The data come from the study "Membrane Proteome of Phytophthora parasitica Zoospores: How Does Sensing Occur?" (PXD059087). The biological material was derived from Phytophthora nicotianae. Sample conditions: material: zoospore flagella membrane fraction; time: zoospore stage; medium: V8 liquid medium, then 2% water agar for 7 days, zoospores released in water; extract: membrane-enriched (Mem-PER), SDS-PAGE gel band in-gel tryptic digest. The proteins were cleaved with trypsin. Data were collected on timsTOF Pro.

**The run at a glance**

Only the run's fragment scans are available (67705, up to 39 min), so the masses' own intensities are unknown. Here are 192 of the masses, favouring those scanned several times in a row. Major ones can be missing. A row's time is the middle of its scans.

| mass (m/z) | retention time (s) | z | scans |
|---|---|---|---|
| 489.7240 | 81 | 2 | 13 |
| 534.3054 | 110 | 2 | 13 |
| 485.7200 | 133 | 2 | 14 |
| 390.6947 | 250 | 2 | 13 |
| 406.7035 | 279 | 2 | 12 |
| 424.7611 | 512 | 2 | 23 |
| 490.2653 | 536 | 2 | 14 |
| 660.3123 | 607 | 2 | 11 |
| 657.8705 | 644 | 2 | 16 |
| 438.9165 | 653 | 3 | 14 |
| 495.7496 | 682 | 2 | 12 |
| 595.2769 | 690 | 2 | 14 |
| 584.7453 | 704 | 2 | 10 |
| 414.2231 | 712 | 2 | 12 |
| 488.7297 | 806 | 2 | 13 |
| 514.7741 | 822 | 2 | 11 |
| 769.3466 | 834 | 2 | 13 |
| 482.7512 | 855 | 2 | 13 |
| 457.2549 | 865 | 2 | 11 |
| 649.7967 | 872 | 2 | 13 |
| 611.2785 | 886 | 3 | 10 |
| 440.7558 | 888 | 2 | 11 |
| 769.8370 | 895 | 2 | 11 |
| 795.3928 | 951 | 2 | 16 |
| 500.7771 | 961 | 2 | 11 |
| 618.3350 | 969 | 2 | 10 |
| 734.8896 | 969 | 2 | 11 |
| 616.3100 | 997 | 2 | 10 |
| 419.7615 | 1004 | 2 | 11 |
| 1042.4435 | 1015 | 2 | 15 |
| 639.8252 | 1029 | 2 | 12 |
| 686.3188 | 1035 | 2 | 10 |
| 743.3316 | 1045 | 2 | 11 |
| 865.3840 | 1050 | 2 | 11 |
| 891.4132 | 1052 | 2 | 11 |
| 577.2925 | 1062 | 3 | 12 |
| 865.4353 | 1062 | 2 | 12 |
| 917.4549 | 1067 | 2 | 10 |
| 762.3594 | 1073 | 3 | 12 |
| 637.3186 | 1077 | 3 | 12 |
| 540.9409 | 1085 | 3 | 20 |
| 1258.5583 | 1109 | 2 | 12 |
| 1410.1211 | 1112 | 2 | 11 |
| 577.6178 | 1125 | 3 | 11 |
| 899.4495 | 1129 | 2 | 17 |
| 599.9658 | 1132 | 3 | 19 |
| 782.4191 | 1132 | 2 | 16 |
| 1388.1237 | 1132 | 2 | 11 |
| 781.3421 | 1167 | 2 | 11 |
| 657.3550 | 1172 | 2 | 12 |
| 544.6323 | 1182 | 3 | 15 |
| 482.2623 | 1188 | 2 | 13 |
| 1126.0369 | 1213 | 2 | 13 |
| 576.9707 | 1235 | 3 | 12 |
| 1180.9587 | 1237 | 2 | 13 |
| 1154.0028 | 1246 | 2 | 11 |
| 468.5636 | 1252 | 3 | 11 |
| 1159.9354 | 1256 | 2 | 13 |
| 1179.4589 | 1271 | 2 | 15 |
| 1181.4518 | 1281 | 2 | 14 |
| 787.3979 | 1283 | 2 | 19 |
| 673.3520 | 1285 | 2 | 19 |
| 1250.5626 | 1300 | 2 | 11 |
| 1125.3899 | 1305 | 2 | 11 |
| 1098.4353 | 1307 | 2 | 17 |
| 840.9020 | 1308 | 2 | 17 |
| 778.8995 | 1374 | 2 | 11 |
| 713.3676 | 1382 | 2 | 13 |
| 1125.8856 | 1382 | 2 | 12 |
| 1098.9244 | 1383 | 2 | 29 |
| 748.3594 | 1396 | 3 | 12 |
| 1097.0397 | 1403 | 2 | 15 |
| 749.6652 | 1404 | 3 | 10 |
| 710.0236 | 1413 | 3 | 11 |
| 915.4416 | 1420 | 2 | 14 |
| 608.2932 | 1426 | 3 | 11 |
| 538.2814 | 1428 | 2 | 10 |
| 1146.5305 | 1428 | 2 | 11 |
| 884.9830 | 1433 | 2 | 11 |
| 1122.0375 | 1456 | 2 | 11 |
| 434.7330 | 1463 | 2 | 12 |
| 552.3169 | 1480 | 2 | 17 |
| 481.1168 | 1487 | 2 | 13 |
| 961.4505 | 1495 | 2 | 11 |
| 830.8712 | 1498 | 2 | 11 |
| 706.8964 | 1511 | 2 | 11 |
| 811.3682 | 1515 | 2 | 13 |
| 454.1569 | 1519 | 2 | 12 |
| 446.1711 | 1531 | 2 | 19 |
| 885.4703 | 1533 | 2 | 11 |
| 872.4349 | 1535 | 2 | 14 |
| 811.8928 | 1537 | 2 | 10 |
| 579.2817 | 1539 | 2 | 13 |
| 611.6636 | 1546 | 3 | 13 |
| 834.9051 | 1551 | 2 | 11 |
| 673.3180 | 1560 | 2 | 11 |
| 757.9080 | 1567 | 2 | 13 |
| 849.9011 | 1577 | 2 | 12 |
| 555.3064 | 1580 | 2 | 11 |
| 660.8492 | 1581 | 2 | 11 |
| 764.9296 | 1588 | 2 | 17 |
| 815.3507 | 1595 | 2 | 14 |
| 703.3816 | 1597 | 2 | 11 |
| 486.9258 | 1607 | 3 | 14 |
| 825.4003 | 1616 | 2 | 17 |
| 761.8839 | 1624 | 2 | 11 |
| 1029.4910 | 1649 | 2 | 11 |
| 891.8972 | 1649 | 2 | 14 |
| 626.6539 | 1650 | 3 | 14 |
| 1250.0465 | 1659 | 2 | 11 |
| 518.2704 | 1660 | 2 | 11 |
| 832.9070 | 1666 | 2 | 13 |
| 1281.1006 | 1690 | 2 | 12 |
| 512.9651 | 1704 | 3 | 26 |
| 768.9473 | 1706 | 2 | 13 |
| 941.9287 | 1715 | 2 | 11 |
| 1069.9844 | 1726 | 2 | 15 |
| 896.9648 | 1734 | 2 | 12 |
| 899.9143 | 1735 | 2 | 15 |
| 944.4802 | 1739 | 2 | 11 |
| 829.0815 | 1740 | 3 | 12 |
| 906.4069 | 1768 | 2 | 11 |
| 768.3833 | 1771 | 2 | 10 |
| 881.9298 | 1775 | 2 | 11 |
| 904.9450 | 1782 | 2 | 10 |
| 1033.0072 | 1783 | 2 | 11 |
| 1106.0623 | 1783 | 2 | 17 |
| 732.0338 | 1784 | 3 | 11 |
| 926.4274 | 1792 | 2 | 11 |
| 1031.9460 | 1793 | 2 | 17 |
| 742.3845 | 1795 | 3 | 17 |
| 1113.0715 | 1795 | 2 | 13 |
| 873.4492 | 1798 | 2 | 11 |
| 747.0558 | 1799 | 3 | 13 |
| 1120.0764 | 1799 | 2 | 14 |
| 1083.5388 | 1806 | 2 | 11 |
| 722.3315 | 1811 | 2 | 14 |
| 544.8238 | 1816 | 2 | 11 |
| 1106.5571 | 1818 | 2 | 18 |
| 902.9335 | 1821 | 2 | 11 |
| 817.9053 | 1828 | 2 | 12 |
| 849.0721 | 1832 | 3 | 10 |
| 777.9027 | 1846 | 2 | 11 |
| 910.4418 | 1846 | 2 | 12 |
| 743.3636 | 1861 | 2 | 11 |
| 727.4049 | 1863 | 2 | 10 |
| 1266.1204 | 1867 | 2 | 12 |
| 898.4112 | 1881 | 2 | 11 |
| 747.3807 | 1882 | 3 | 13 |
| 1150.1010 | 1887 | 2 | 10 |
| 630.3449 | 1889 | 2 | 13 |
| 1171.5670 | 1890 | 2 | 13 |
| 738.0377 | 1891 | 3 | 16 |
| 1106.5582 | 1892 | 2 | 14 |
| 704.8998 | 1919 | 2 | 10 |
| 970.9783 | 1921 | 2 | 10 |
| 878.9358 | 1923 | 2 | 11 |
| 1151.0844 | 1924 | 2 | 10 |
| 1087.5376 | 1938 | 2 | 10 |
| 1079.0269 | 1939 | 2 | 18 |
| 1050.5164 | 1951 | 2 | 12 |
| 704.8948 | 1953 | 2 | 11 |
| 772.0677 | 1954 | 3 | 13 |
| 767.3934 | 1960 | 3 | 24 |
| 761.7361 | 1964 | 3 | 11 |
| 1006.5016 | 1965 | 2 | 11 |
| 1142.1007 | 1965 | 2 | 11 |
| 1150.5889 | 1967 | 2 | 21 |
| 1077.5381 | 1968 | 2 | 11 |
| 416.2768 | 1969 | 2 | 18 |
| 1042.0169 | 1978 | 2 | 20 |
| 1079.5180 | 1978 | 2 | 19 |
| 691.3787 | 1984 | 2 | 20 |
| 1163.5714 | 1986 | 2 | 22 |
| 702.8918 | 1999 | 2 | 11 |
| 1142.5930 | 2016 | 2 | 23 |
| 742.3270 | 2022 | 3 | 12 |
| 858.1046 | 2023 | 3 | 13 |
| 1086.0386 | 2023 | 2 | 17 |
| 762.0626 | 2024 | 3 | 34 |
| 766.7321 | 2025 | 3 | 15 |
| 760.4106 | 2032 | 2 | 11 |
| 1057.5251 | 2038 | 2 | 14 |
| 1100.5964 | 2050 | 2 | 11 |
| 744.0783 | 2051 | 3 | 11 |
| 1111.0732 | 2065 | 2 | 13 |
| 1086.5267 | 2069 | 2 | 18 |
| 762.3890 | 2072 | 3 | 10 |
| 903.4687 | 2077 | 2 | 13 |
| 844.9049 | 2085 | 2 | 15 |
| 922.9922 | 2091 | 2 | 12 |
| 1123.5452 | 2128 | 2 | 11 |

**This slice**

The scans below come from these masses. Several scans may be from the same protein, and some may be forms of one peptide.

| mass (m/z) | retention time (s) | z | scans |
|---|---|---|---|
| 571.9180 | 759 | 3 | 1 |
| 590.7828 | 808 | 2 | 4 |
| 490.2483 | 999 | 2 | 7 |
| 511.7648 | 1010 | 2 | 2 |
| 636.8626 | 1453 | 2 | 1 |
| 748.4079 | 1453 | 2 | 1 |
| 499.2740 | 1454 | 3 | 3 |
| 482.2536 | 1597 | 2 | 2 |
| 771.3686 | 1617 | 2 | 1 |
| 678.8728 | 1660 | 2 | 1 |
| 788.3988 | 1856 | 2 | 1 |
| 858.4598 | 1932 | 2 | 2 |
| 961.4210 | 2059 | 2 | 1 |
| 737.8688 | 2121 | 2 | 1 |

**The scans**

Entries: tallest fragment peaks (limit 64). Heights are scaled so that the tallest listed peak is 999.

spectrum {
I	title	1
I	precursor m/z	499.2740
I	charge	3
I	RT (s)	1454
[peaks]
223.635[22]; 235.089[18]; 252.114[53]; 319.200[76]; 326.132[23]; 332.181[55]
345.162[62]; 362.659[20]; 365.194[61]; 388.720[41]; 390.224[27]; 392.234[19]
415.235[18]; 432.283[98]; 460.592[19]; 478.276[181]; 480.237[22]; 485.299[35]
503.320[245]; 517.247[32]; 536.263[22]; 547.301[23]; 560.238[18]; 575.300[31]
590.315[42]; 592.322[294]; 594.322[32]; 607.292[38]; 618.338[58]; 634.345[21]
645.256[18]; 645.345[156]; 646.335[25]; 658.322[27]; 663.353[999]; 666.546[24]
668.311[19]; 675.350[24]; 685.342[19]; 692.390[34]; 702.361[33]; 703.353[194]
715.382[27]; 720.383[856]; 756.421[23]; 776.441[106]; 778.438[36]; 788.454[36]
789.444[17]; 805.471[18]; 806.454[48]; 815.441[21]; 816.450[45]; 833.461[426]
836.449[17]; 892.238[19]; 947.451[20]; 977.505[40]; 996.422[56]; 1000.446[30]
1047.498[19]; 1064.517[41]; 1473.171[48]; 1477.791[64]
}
Peaks accounted for:
319.20,y3
432.28,y4
503.32,y5
776.44,y7
388.72,y7++
252.11,b2
365.19,b3
478.28,b4
592.32,b5
663.35,b6
332.18,b6++
720.38,b7
833.46,b8
1064.52,b10
675.35,b13++
485.30,y5-H2O
575.30,b5-NH3
645.35,b6-H2O
646.34,b6-NH3
702.36,b7-H2O
703.35,b7-NH3
815.44,b8-H2O
816.45,b8-NH3
1047.50,b10-NH3
692.39,a7
805.47,a8
345.16,int IC[+57.0215]A
Candidate sequences: {"NHLLNAGIC[+57.0215]ALATK": "secure, 99%"}

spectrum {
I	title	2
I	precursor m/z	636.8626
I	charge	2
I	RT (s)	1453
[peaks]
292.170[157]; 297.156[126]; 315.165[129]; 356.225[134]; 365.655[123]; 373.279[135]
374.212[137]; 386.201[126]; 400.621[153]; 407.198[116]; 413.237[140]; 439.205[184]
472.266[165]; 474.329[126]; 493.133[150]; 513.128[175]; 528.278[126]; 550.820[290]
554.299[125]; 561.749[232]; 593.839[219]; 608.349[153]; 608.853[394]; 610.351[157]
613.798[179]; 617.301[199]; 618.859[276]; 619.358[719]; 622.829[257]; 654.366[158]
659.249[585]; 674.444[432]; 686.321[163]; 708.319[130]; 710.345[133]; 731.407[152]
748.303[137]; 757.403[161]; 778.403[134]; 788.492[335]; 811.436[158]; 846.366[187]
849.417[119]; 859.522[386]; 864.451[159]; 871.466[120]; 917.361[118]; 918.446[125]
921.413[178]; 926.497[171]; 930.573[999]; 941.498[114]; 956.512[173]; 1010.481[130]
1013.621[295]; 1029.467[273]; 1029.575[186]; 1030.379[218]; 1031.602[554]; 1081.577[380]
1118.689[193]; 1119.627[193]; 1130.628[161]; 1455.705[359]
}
Peaks accounted for:
373.28,y3
474.33,y4
674.44,y6
788.49,y7
859.52,y8
930.57,y9
1031.60,y10
608.35,y12++
686.32,b8
550.82,y11-H2O++
297.16,int NSI-H2O
315.17,int NSI
386.20,int ANSI
Candidate sequences: {"GPSTAANSITLLK": "secure, 99%"}

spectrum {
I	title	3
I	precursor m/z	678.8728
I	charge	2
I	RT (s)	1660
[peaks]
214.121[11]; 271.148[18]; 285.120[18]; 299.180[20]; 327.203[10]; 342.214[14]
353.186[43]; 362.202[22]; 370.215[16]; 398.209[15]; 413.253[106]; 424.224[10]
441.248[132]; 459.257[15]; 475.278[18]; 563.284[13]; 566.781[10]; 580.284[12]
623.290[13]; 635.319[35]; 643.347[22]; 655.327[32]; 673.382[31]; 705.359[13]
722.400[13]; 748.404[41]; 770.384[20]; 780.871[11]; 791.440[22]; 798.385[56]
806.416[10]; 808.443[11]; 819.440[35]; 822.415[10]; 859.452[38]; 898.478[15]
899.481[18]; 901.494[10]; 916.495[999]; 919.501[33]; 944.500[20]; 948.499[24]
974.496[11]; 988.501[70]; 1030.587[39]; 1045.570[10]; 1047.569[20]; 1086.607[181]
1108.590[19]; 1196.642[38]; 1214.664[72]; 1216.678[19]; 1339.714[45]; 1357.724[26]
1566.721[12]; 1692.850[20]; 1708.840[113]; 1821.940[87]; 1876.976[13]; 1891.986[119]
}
Peaks accounted for:
362.20,y3
475.28,y4
635.32,y5
748.40,y6
819.44,y7
916.50,y8
1086.61,y10
1214.66,y11
643.35,y12++
441.25,b5
898.48,y8-H2O
899.48,y8-NH3
1196.64,y11-H2O
424.22,b5-NH3
413.25,a5
Candidate sequences: {"AAQGLPALC[+57.0215]LNTK": "secure, 99%"}
Apparently also in the isolation window: AAAILGEHNAVEDANLDLAK, 3+, precursor 679.02. Ions: b3 214.12, b4 327.20, y8 859.45, y9 988.50, y17 1821.94

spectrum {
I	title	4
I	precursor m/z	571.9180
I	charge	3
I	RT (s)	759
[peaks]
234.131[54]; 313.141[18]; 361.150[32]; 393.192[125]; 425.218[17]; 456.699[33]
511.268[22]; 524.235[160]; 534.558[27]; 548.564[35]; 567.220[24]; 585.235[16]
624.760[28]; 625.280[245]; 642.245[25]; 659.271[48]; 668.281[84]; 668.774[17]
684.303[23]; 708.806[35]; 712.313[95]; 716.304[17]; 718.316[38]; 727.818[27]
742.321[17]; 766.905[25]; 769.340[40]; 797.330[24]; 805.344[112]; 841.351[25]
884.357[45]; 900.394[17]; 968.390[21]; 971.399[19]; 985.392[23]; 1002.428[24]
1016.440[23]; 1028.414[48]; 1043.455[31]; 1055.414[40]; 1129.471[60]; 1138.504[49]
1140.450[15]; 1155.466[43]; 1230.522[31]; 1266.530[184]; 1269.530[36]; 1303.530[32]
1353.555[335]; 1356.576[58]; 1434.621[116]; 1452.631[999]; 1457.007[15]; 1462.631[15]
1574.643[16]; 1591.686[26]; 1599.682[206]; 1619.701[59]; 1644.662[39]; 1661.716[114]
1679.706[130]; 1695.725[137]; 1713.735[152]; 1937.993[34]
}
Peaks accounted for:
393.19,y3
524.24,y4
625.28,y5
313.14,y5++
712.31,y6
769.34,y7
884.36,y8
971.40,y9
1028.41,y10
1129.47,y11
1266.53,y12
1353.56,y13
1452.63,y14
1599.68,y15
1002.43,b10
624.76,y12-H2O++
668.28,y13-H2O++
668.77,y13-NH3++
1434.62,y14-H2O
985.39,b10-NH3
1303.53,b13-H2O
1713.74,precursor
425.22,int VSHT
Candidate sequences: {"NFVSHTGSDGSTMSMR": "secure, 99%"}

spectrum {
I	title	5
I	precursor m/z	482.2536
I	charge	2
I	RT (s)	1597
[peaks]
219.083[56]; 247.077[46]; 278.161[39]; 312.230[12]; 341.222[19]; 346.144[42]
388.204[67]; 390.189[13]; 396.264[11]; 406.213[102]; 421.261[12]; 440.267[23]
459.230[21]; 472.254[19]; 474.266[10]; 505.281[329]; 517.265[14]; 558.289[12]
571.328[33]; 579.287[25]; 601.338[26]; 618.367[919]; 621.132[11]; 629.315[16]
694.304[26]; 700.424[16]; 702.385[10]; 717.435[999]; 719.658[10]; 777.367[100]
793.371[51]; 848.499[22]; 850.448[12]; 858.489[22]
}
Peaks accounted for:
406.21,y3
505.28,y4
618.37,y5
717.44,y6
247.08,b2
346.14,b3
459.23,b4
388.20,y3-H2O
601.34,y5-NH3
219.08,a2
312.23,int VLV
341.22,int LVQ
Candidate sequences: {"DMVLVQMK": "secure, 99%"}

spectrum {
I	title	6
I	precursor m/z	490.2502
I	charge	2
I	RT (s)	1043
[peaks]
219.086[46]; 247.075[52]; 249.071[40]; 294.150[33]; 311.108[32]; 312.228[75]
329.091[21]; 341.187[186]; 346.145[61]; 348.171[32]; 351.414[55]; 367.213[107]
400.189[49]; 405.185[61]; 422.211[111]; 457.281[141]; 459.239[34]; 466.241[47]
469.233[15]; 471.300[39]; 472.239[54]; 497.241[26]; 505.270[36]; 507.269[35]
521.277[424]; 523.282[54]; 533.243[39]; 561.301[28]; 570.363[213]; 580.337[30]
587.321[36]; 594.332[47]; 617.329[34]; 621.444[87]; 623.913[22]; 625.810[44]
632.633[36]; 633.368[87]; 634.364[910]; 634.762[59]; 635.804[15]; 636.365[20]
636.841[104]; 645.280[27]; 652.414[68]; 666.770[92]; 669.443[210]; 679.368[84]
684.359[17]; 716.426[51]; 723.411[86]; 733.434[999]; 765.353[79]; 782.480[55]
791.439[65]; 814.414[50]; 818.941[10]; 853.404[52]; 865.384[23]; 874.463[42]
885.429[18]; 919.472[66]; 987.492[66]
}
Relative to scan 5, the neutral mass is about 15.99 Da heavier. The peaks in common include that scan's b2 and b3. Shifted by that mass: that scan's y3 to 422.21, y4 to 521.28, y5 to 634.36, y6 to 733.43.
Peaks accounted for:
294.15,y2
422.21,y3
521.28,y4
634.36,y5
733.43,y6
367.21,y6++
247.08,b2
346.15,b3
405.19,y3-NH3
457.28,y4-CH4SO
570.36,y5-CH4SO
617.33,y5-NH3
312.23,int VLV
Candidate sequences: {"DMVLVQM[+15.9949]K": "secure, 98%"}

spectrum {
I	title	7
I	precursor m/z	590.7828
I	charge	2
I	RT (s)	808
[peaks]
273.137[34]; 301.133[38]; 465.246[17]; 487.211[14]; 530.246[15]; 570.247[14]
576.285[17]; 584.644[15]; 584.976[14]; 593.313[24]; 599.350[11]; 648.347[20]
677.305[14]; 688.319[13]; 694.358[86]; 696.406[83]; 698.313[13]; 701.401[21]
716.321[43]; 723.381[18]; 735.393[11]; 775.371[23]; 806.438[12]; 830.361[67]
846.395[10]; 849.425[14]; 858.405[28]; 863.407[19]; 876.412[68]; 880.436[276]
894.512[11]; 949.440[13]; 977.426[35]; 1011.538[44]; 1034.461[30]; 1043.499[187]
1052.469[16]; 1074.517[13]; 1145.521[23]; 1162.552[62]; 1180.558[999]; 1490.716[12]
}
Peaks accounted for:
465.25,y4
593.31,y5
694.36,y6
880.44,y7
1043.50,y8
301.13,b2
487.21,b3
716.32,b5
830.36,b6
977.43,b7
1034.46,b8
576.29,y5-NH3
863.41,y7-NH3
570.25,b4-H2O
698.31,b5-H2O
273.14,a2
688.32,a5
949.44,a7
1180.56,precursor
Candidate sequences: {"HYWTQNFGK": "secure, 99%"}

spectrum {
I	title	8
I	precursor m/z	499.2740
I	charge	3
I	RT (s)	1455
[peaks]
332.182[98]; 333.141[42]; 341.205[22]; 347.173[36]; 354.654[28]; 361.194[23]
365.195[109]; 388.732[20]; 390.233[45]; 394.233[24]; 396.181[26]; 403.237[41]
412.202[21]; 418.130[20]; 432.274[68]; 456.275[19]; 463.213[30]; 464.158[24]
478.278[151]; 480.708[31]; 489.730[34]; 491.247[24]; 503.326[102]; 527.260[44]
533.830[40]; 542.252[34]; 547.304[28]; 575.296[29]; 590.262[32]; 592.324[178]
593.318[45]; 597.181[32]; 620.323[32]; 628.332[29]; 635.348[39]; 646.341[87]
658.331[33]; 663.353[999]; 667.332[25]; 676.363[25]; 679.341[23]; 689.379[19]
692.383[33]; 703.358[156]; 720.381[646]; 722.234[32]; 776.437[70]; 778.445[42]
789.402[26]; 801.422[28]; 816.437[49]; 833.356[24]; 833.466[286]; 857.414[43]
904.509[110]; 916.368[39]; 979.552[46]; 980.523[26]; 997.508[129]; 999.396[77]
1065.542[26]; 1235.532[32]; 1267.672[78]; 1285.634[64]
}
The same precursor as scan 1 and at about the same time. Recurring here: scan 1's b4, b5, b6, b6++, b7, b8, y5 and y7.
Peaks accounted for:
503.33,y5
776.44,y7
904.51,y9
365.20,b3
478.28,b4
592.32,b5
663.35,b6
332.18,b6++
720.38,b7
833.47,b8
575.30,b5-NH3
646.34,b6-NH3
703.36,b7-NH3
816.44,b8-NH3
692.38,a7
Candidate sequences: {"NHLLNAGIC[+57.0215]ALATK": "secure, 99%"}

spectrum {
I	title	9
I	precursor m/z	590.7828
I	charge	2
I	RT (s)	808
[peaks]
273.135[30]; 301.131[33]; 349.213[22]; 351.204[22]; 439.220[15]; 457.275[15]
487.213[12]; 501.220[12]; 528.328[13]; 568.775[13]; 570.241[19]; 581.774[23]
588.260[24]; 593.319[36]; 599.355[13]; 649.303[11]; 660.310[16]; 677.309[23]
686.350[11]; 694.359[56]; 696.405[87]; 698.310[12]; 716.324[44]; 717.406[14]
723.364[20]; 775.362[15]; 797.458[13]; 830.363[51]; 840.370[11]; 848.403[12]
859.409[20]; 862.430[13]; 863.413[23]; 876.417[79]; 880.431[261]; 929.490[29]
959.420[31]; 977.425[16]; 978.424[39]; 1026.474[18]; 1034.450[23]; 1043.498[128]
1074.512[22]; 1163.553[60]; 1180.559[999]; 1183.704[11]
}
Same precursor as scan 7 and at about the same time. Shared peaks include scan 7's b3, b5, b6, b7, b8, y6, y7 and y8.
Peaks accounted for:
351.20,y3
694.36,y6
880.43,y7
1043.50,y8
301.13,b2
487.21,b3
588.26,b4
716.32,b5
830.36,b6
977.43,b7
1034.45,b8
862.43,y7-H2O
863.41,y7-NH3
1026.47,y8-NH3
570.24,b4-H2O
698.31,b5-H2O
959.42,b7-H2O
273.14,a2
581.77,precursor-H2O++
1180.56,precursor
Candidate sequences: {"HYWTQNFGK": "secure, 99%"}

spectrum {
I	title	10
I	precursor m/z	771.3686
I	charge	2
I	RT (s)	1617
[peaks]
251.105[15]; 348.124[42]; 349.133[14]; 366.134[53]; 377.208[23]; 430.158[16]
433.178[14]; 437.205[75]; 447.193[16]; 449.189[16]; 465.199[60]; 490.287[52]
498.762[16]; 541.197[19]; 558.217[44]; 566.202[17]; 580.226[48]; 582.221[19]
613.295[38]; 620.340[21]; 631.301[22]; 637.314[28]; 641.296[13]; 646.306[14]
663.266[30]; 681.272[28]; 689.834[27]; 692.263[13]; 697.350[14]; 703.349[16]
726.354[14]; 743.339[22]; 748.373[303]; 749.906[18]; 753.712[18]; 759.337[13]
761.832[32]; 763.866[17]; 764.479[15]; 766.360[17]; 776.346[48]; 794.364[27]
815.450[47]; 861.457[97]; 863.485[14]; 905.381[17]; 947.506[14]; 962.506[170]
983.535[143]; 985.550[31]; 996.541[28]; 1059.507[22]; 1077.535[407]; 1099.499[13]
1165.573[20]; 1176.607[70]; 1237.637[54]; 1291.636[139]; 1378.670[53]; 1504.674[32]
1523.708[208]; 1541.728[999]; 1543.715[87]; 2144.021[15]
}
Peaks accounted for:
377.21,y3
490.29,y4
748.37,y6
861.46,y7
962.51,y8
1077.54,y9
1176.61,y10
1291.64,y11
646.31,y11++
1378.67,y12
689.83,y12++
251.11,b2
366.13,b3
465.20,b4
580.23,b5
681.27,b6
794.36,b7
1059.51,y9-H2O
637.31,y11-H2O++
348.12,b3-H2O
447.19,b4-H2O
663.27,b6-H2O
776.35,b7-H2O
905.38,b8-H2O
437.21,a4
766.36,a7
1541.73,precursor
Candidate sequences: {"YSDVDTIEEIETK": "secure, 99%"}

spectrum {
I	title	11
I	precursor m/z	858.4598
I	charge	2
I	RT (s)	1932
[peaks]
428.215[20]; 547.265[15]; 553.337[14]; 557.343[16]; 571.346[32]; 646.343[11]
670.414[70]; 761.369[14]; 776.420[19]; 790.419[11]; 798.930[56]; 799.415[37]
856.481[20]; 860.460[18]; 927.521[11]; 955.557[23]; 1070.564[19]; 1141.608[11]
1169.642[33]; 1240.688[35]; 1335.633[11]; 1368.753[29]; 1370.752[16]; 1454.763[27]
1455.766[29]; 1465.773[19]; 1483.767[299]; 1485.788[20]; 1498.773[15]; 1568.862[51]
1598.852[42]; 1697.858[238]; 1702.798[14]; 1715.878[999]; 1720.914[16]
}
Peaks accounted for:
646.34,y6
761.37,y7
571.35,b5
670.41,b6
856.48,b8
955.56,b9
1070.56,b10
1169.64,b11
1240.69,b12
1368.75,b13
1483.77,b14
798.93,b15++
553.34,b5-H2O
790.42,b15-NH3++
1455.77,a14
428.22,int AQDL
Candidate sequences: {"IKESIVGEVDVAQDLT": "secure, 99%"}

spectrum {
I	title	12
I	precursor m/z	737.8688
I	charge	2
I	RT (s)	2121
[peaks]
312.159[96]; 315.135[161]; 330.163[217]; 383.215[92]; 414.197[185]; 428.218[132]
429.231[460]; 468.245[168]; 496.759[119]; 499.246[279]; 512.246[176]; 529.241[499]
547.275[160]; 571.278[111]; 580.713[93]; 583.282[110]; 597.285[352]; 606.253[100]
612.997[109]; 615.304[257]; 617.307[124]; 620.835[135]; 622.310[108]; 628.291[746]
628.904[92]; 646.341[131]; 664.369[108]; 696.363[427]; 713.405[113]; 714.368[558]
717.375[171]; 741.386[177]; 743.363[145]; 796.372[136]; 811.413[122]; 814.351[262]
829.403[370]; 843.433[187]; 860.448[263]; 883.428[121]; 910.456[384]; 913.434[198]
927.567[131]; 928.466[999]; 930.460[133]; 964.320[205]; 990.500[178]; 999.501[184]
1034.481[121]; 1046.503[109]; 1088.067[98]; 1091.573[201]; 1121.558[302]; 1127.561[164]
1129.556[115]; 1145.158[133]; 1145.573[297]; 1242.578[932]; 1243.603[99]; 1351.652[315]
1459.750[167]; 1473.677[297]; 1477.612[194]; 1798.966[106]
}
Against scan 11, the neutral mass is about 241.18 Da lighter. Recurring here: scan 11's y6. Moved by the same mass: that scan's b5 to 330.16 (b3 here), b6 to 429.23 (b4 here), b8 to 615.30 (b6 here), b9 to 714.37 (b7 here), b11 to 928.47 (b9 here).
Peaks accounted for:
547.28,y5
646.34,y6
860.45,y8
1046.50,y10
1145.57,y11
330.16,b3
429.23,b4
615.30,b6
714.37,b7
829.40,b8
928.47,b9
999.50,b10
1127.56,b11
1242.58,b12
743.36,y7-H2O
312.16,b3-H2O
468.25,b5-H2O
597.29,b6-H2O
696.36,b7-H2O
910.46,b9-H2O
414.20,int DVAQ
428.22,int AQDL
Candidate sequences: {"ESIVGEVDVAQDLT": "secure, 99%"}

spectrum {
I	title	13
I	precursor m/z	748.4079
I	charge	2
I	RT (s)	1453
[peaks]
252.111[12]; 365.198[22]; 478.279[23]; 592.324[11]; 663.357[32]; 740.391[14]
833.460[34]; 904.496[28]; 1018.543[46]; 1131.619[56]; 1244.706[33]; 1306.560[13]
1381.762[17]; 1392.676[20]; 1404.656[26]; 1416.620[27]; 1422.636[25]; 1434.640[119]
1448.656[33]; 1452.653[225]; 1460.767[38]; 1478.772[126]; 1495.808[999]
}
Same neutral mass as scan 1, at another charge and at about the same time. The peaks in common include scan 1's b2, b3, b4, b5, b6 and b8.
Peaks accounted for:
904.50,y9
1018.54,y10
1131.62,y11
1244.71,y12
1381.76,y13
252.11,b2
365.20,b3
478.28,b4
592.32,b5
663.36,b6
833.46,b8
1495.81,precursor
Candidate sequences: {"NHLLNAGIC[+57.0215]ALATK": "secure, 99%"}

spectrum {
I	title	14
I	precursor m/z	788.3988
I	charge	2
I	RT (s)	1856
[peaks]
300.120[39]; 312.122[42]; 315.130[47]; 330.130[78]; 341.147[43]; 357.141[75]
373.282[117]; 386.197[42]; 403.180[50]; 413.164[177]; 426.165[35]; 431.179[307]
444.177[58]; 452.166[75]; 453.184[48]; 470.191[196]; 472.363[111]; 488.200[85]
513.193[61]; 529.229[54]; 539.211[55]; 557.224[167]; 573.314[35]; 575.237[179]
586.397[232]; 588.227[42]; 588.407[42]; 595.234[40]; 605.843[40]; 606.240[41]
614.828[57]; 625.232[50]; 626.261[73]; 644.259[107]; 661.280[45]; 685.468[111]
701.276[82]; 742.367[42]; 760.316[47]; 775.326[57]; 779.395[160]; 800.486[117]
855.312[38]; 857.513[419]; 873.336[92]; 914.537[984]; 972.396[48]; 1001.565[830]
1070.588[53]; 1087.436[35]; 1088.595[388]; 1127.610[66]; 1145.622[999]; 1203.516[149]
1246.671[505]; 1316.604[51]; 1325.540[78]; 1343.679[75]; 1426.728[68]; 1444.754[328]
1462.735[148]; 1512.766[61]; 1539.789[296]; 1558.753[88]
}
Peaks accounted for:
373.28,y3
586.40,y5
685.47,y6
800.49,y7
857.51,y8
914.54,y9
1001.57,y10
1088.60,y11
1145.62,y12
573.31,y12++
1246.67,y13
1462.74,y15
330.13,b3
431.18,b4
488.20,b5
575.24,b6
1203.52,b13
1316.60,b14
1070.59,y11-H2O
1127.61,y12-H2O
614.83,y13-H2O++
1343.68,y14-H2O
312.12,b3-H2O
413.16,b4-H2O
470.19,b5-H2O
557.22,b6-H2O
644.26,b7-H2O
701.28,b8-H2O
873.34,b10-H2O
972.40,b11-H2O
779.40,precursor-H2O++
Candidate sequences: {"[+42.0106]-ATDTGSSGGDVNVLLK": "secure, 99%"}

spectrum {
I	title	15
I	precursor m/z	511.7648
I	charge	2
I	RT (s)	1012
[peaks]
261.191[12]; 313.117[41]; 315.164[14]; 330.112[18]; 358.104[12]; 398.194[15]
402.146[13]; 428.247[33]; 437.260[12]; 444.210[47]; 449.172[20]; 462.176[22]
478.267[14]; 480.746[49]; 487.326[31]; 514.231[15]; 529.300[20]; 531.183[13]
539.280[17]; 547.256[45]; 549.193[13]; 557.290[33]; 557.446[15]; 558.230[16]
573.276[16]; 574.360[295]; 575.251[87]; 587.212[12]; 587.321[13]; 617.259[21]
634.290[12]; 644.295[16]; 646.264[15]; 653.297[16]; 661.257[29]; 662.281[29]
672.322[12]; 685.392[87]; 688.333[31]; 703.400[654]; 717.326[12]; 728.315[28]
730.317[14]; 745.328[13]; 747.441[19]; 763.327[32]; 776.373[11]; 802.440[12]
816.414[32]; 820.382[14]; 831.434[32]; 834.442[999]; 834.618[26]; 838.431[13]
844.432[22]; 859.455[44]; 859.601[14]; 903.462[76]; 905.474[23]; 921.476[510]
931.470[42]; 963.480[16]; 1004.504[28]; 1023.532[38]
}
Peaks accounted for:
487.33,y4
574.36,y5
703.40,y6
834.44,y7
921.48,y8
449.17,b4
763.33,b7
685.39,y6-H2O
903.46,y8-H2O
745.33,b7-H2O
444.21,int ESNL
Candidate sequences: {"TSMESNLLK": "secure, 99%"}

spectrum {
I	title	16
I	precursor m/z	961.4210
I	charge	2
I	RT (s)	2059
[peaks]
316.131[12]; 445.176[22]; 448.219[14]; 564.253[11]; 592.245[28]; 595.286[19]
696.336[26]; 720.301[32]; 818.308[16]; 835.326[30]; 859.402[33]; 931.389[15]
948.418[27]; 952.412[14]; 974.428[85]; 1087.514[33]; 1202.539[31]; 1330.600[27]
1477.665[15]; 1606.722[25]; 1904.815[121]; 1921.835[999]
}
Peaks accounted for:
448.22,y4
595.29,y5
696.34,y6
859.40,y7
974.43,y8
1087.51,y9
1202.54,y10
1330.60,y11
1477.67,y12
1606.72,y13
316.13,b2
445.18,b3
592.25,b4
720.30,b5
835.33,b6
948.42,b7
818.31,b6-NH3
931.39,b7-NH3
564.25,a4
952.41,precursor-H2O++
1921.84,precursor
Candidate sequences: {"WEEFQDIDYTFADSR": "secure, 99%"}

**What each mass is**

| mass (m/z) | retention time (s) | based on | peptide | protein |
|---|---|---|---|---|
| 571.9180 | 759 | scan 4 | NFVSHTGSDGSTMSMR | Kynurenine formamidase (A0A0W8CQ10) |
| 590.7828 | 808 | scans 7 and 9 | HYWTQNFGK | Kynurenine formamidase (A0A0W8CQ10) |
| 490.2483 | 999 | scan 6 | DMVLVQM[+15.9949]K | Alpha-soluble NSF attachment protein (W2NE90) |
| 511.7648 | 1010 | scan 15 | TSMESNLLK | Alpha-soluble NSF attachment protein (W2NE90) |
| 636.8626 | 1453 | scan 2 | GPSTAANSITLLK | PH domain-containing protein (W2HGG7) |
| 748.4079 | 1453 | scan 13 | NHLLNAGIC[+57.0215]ALATK | Alpha-soluble NSF attachment protein (W2NE90) |
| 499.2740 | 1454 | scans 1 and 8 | NHLLNAGIC[+57.0215]ALATK | Alpha-soluble NSF attachment protein (W2NE90) |
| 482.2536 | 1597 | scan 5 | DMVLVQMK | Alpha-soluble NSF attachment protein (W2NE90) |
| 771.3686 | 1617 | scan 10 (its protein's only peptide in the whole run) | YSDVDTIEEIETK | AB hydrolase-1 domain-containing protein (W2P592) (rests on one peptide) |
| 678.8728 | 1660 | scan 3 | AAQGLPALC[+57.0215]LNTK | Kynurenine formamidase (A0A0W8CQ10) |
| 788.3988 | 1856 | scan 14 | [+42.0106]-ATDTGSSGGDVNVLLK | PH domain-containing protein (W2HGG7) |
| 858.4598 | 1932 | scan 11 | IKESIVGEVDVAQDLT | Alpha-soluble NSF attachment protein (W2NE90) |
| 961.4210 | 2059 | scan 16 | WEEFQDIDYTFADSR | Alpha-soluble NSF attachment protein (W2NE90) |
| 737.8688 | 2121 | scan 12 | ESIVGEVDVAQDLT | Alpha-soluble NSF attachment protein (W2NE90) |

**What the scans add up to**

- Scans 1, 5, 6, 8, 11, 12, 13, 15 and 16: 6 peptides of Alpha-soluble NSF attachment protein (AM587_10001941, W2NE90). These scans cover residues 185-193, 198-234 and 278-293 of its 293 residues.
- Scans 2 and 14: 2 peptides of PH domain-containing protein (L915_02606, W2HGG7). These scans cover residues 2-17 and 180-192 of its 539 residues.
- Scans 3, 4, 7 and 9: 3 peptides of Kynurenine formamidase (AM588_10001063, A0A0W8CQ10). These scans cover residues 54-66, 82-97 and 157-165 of its 220 residues.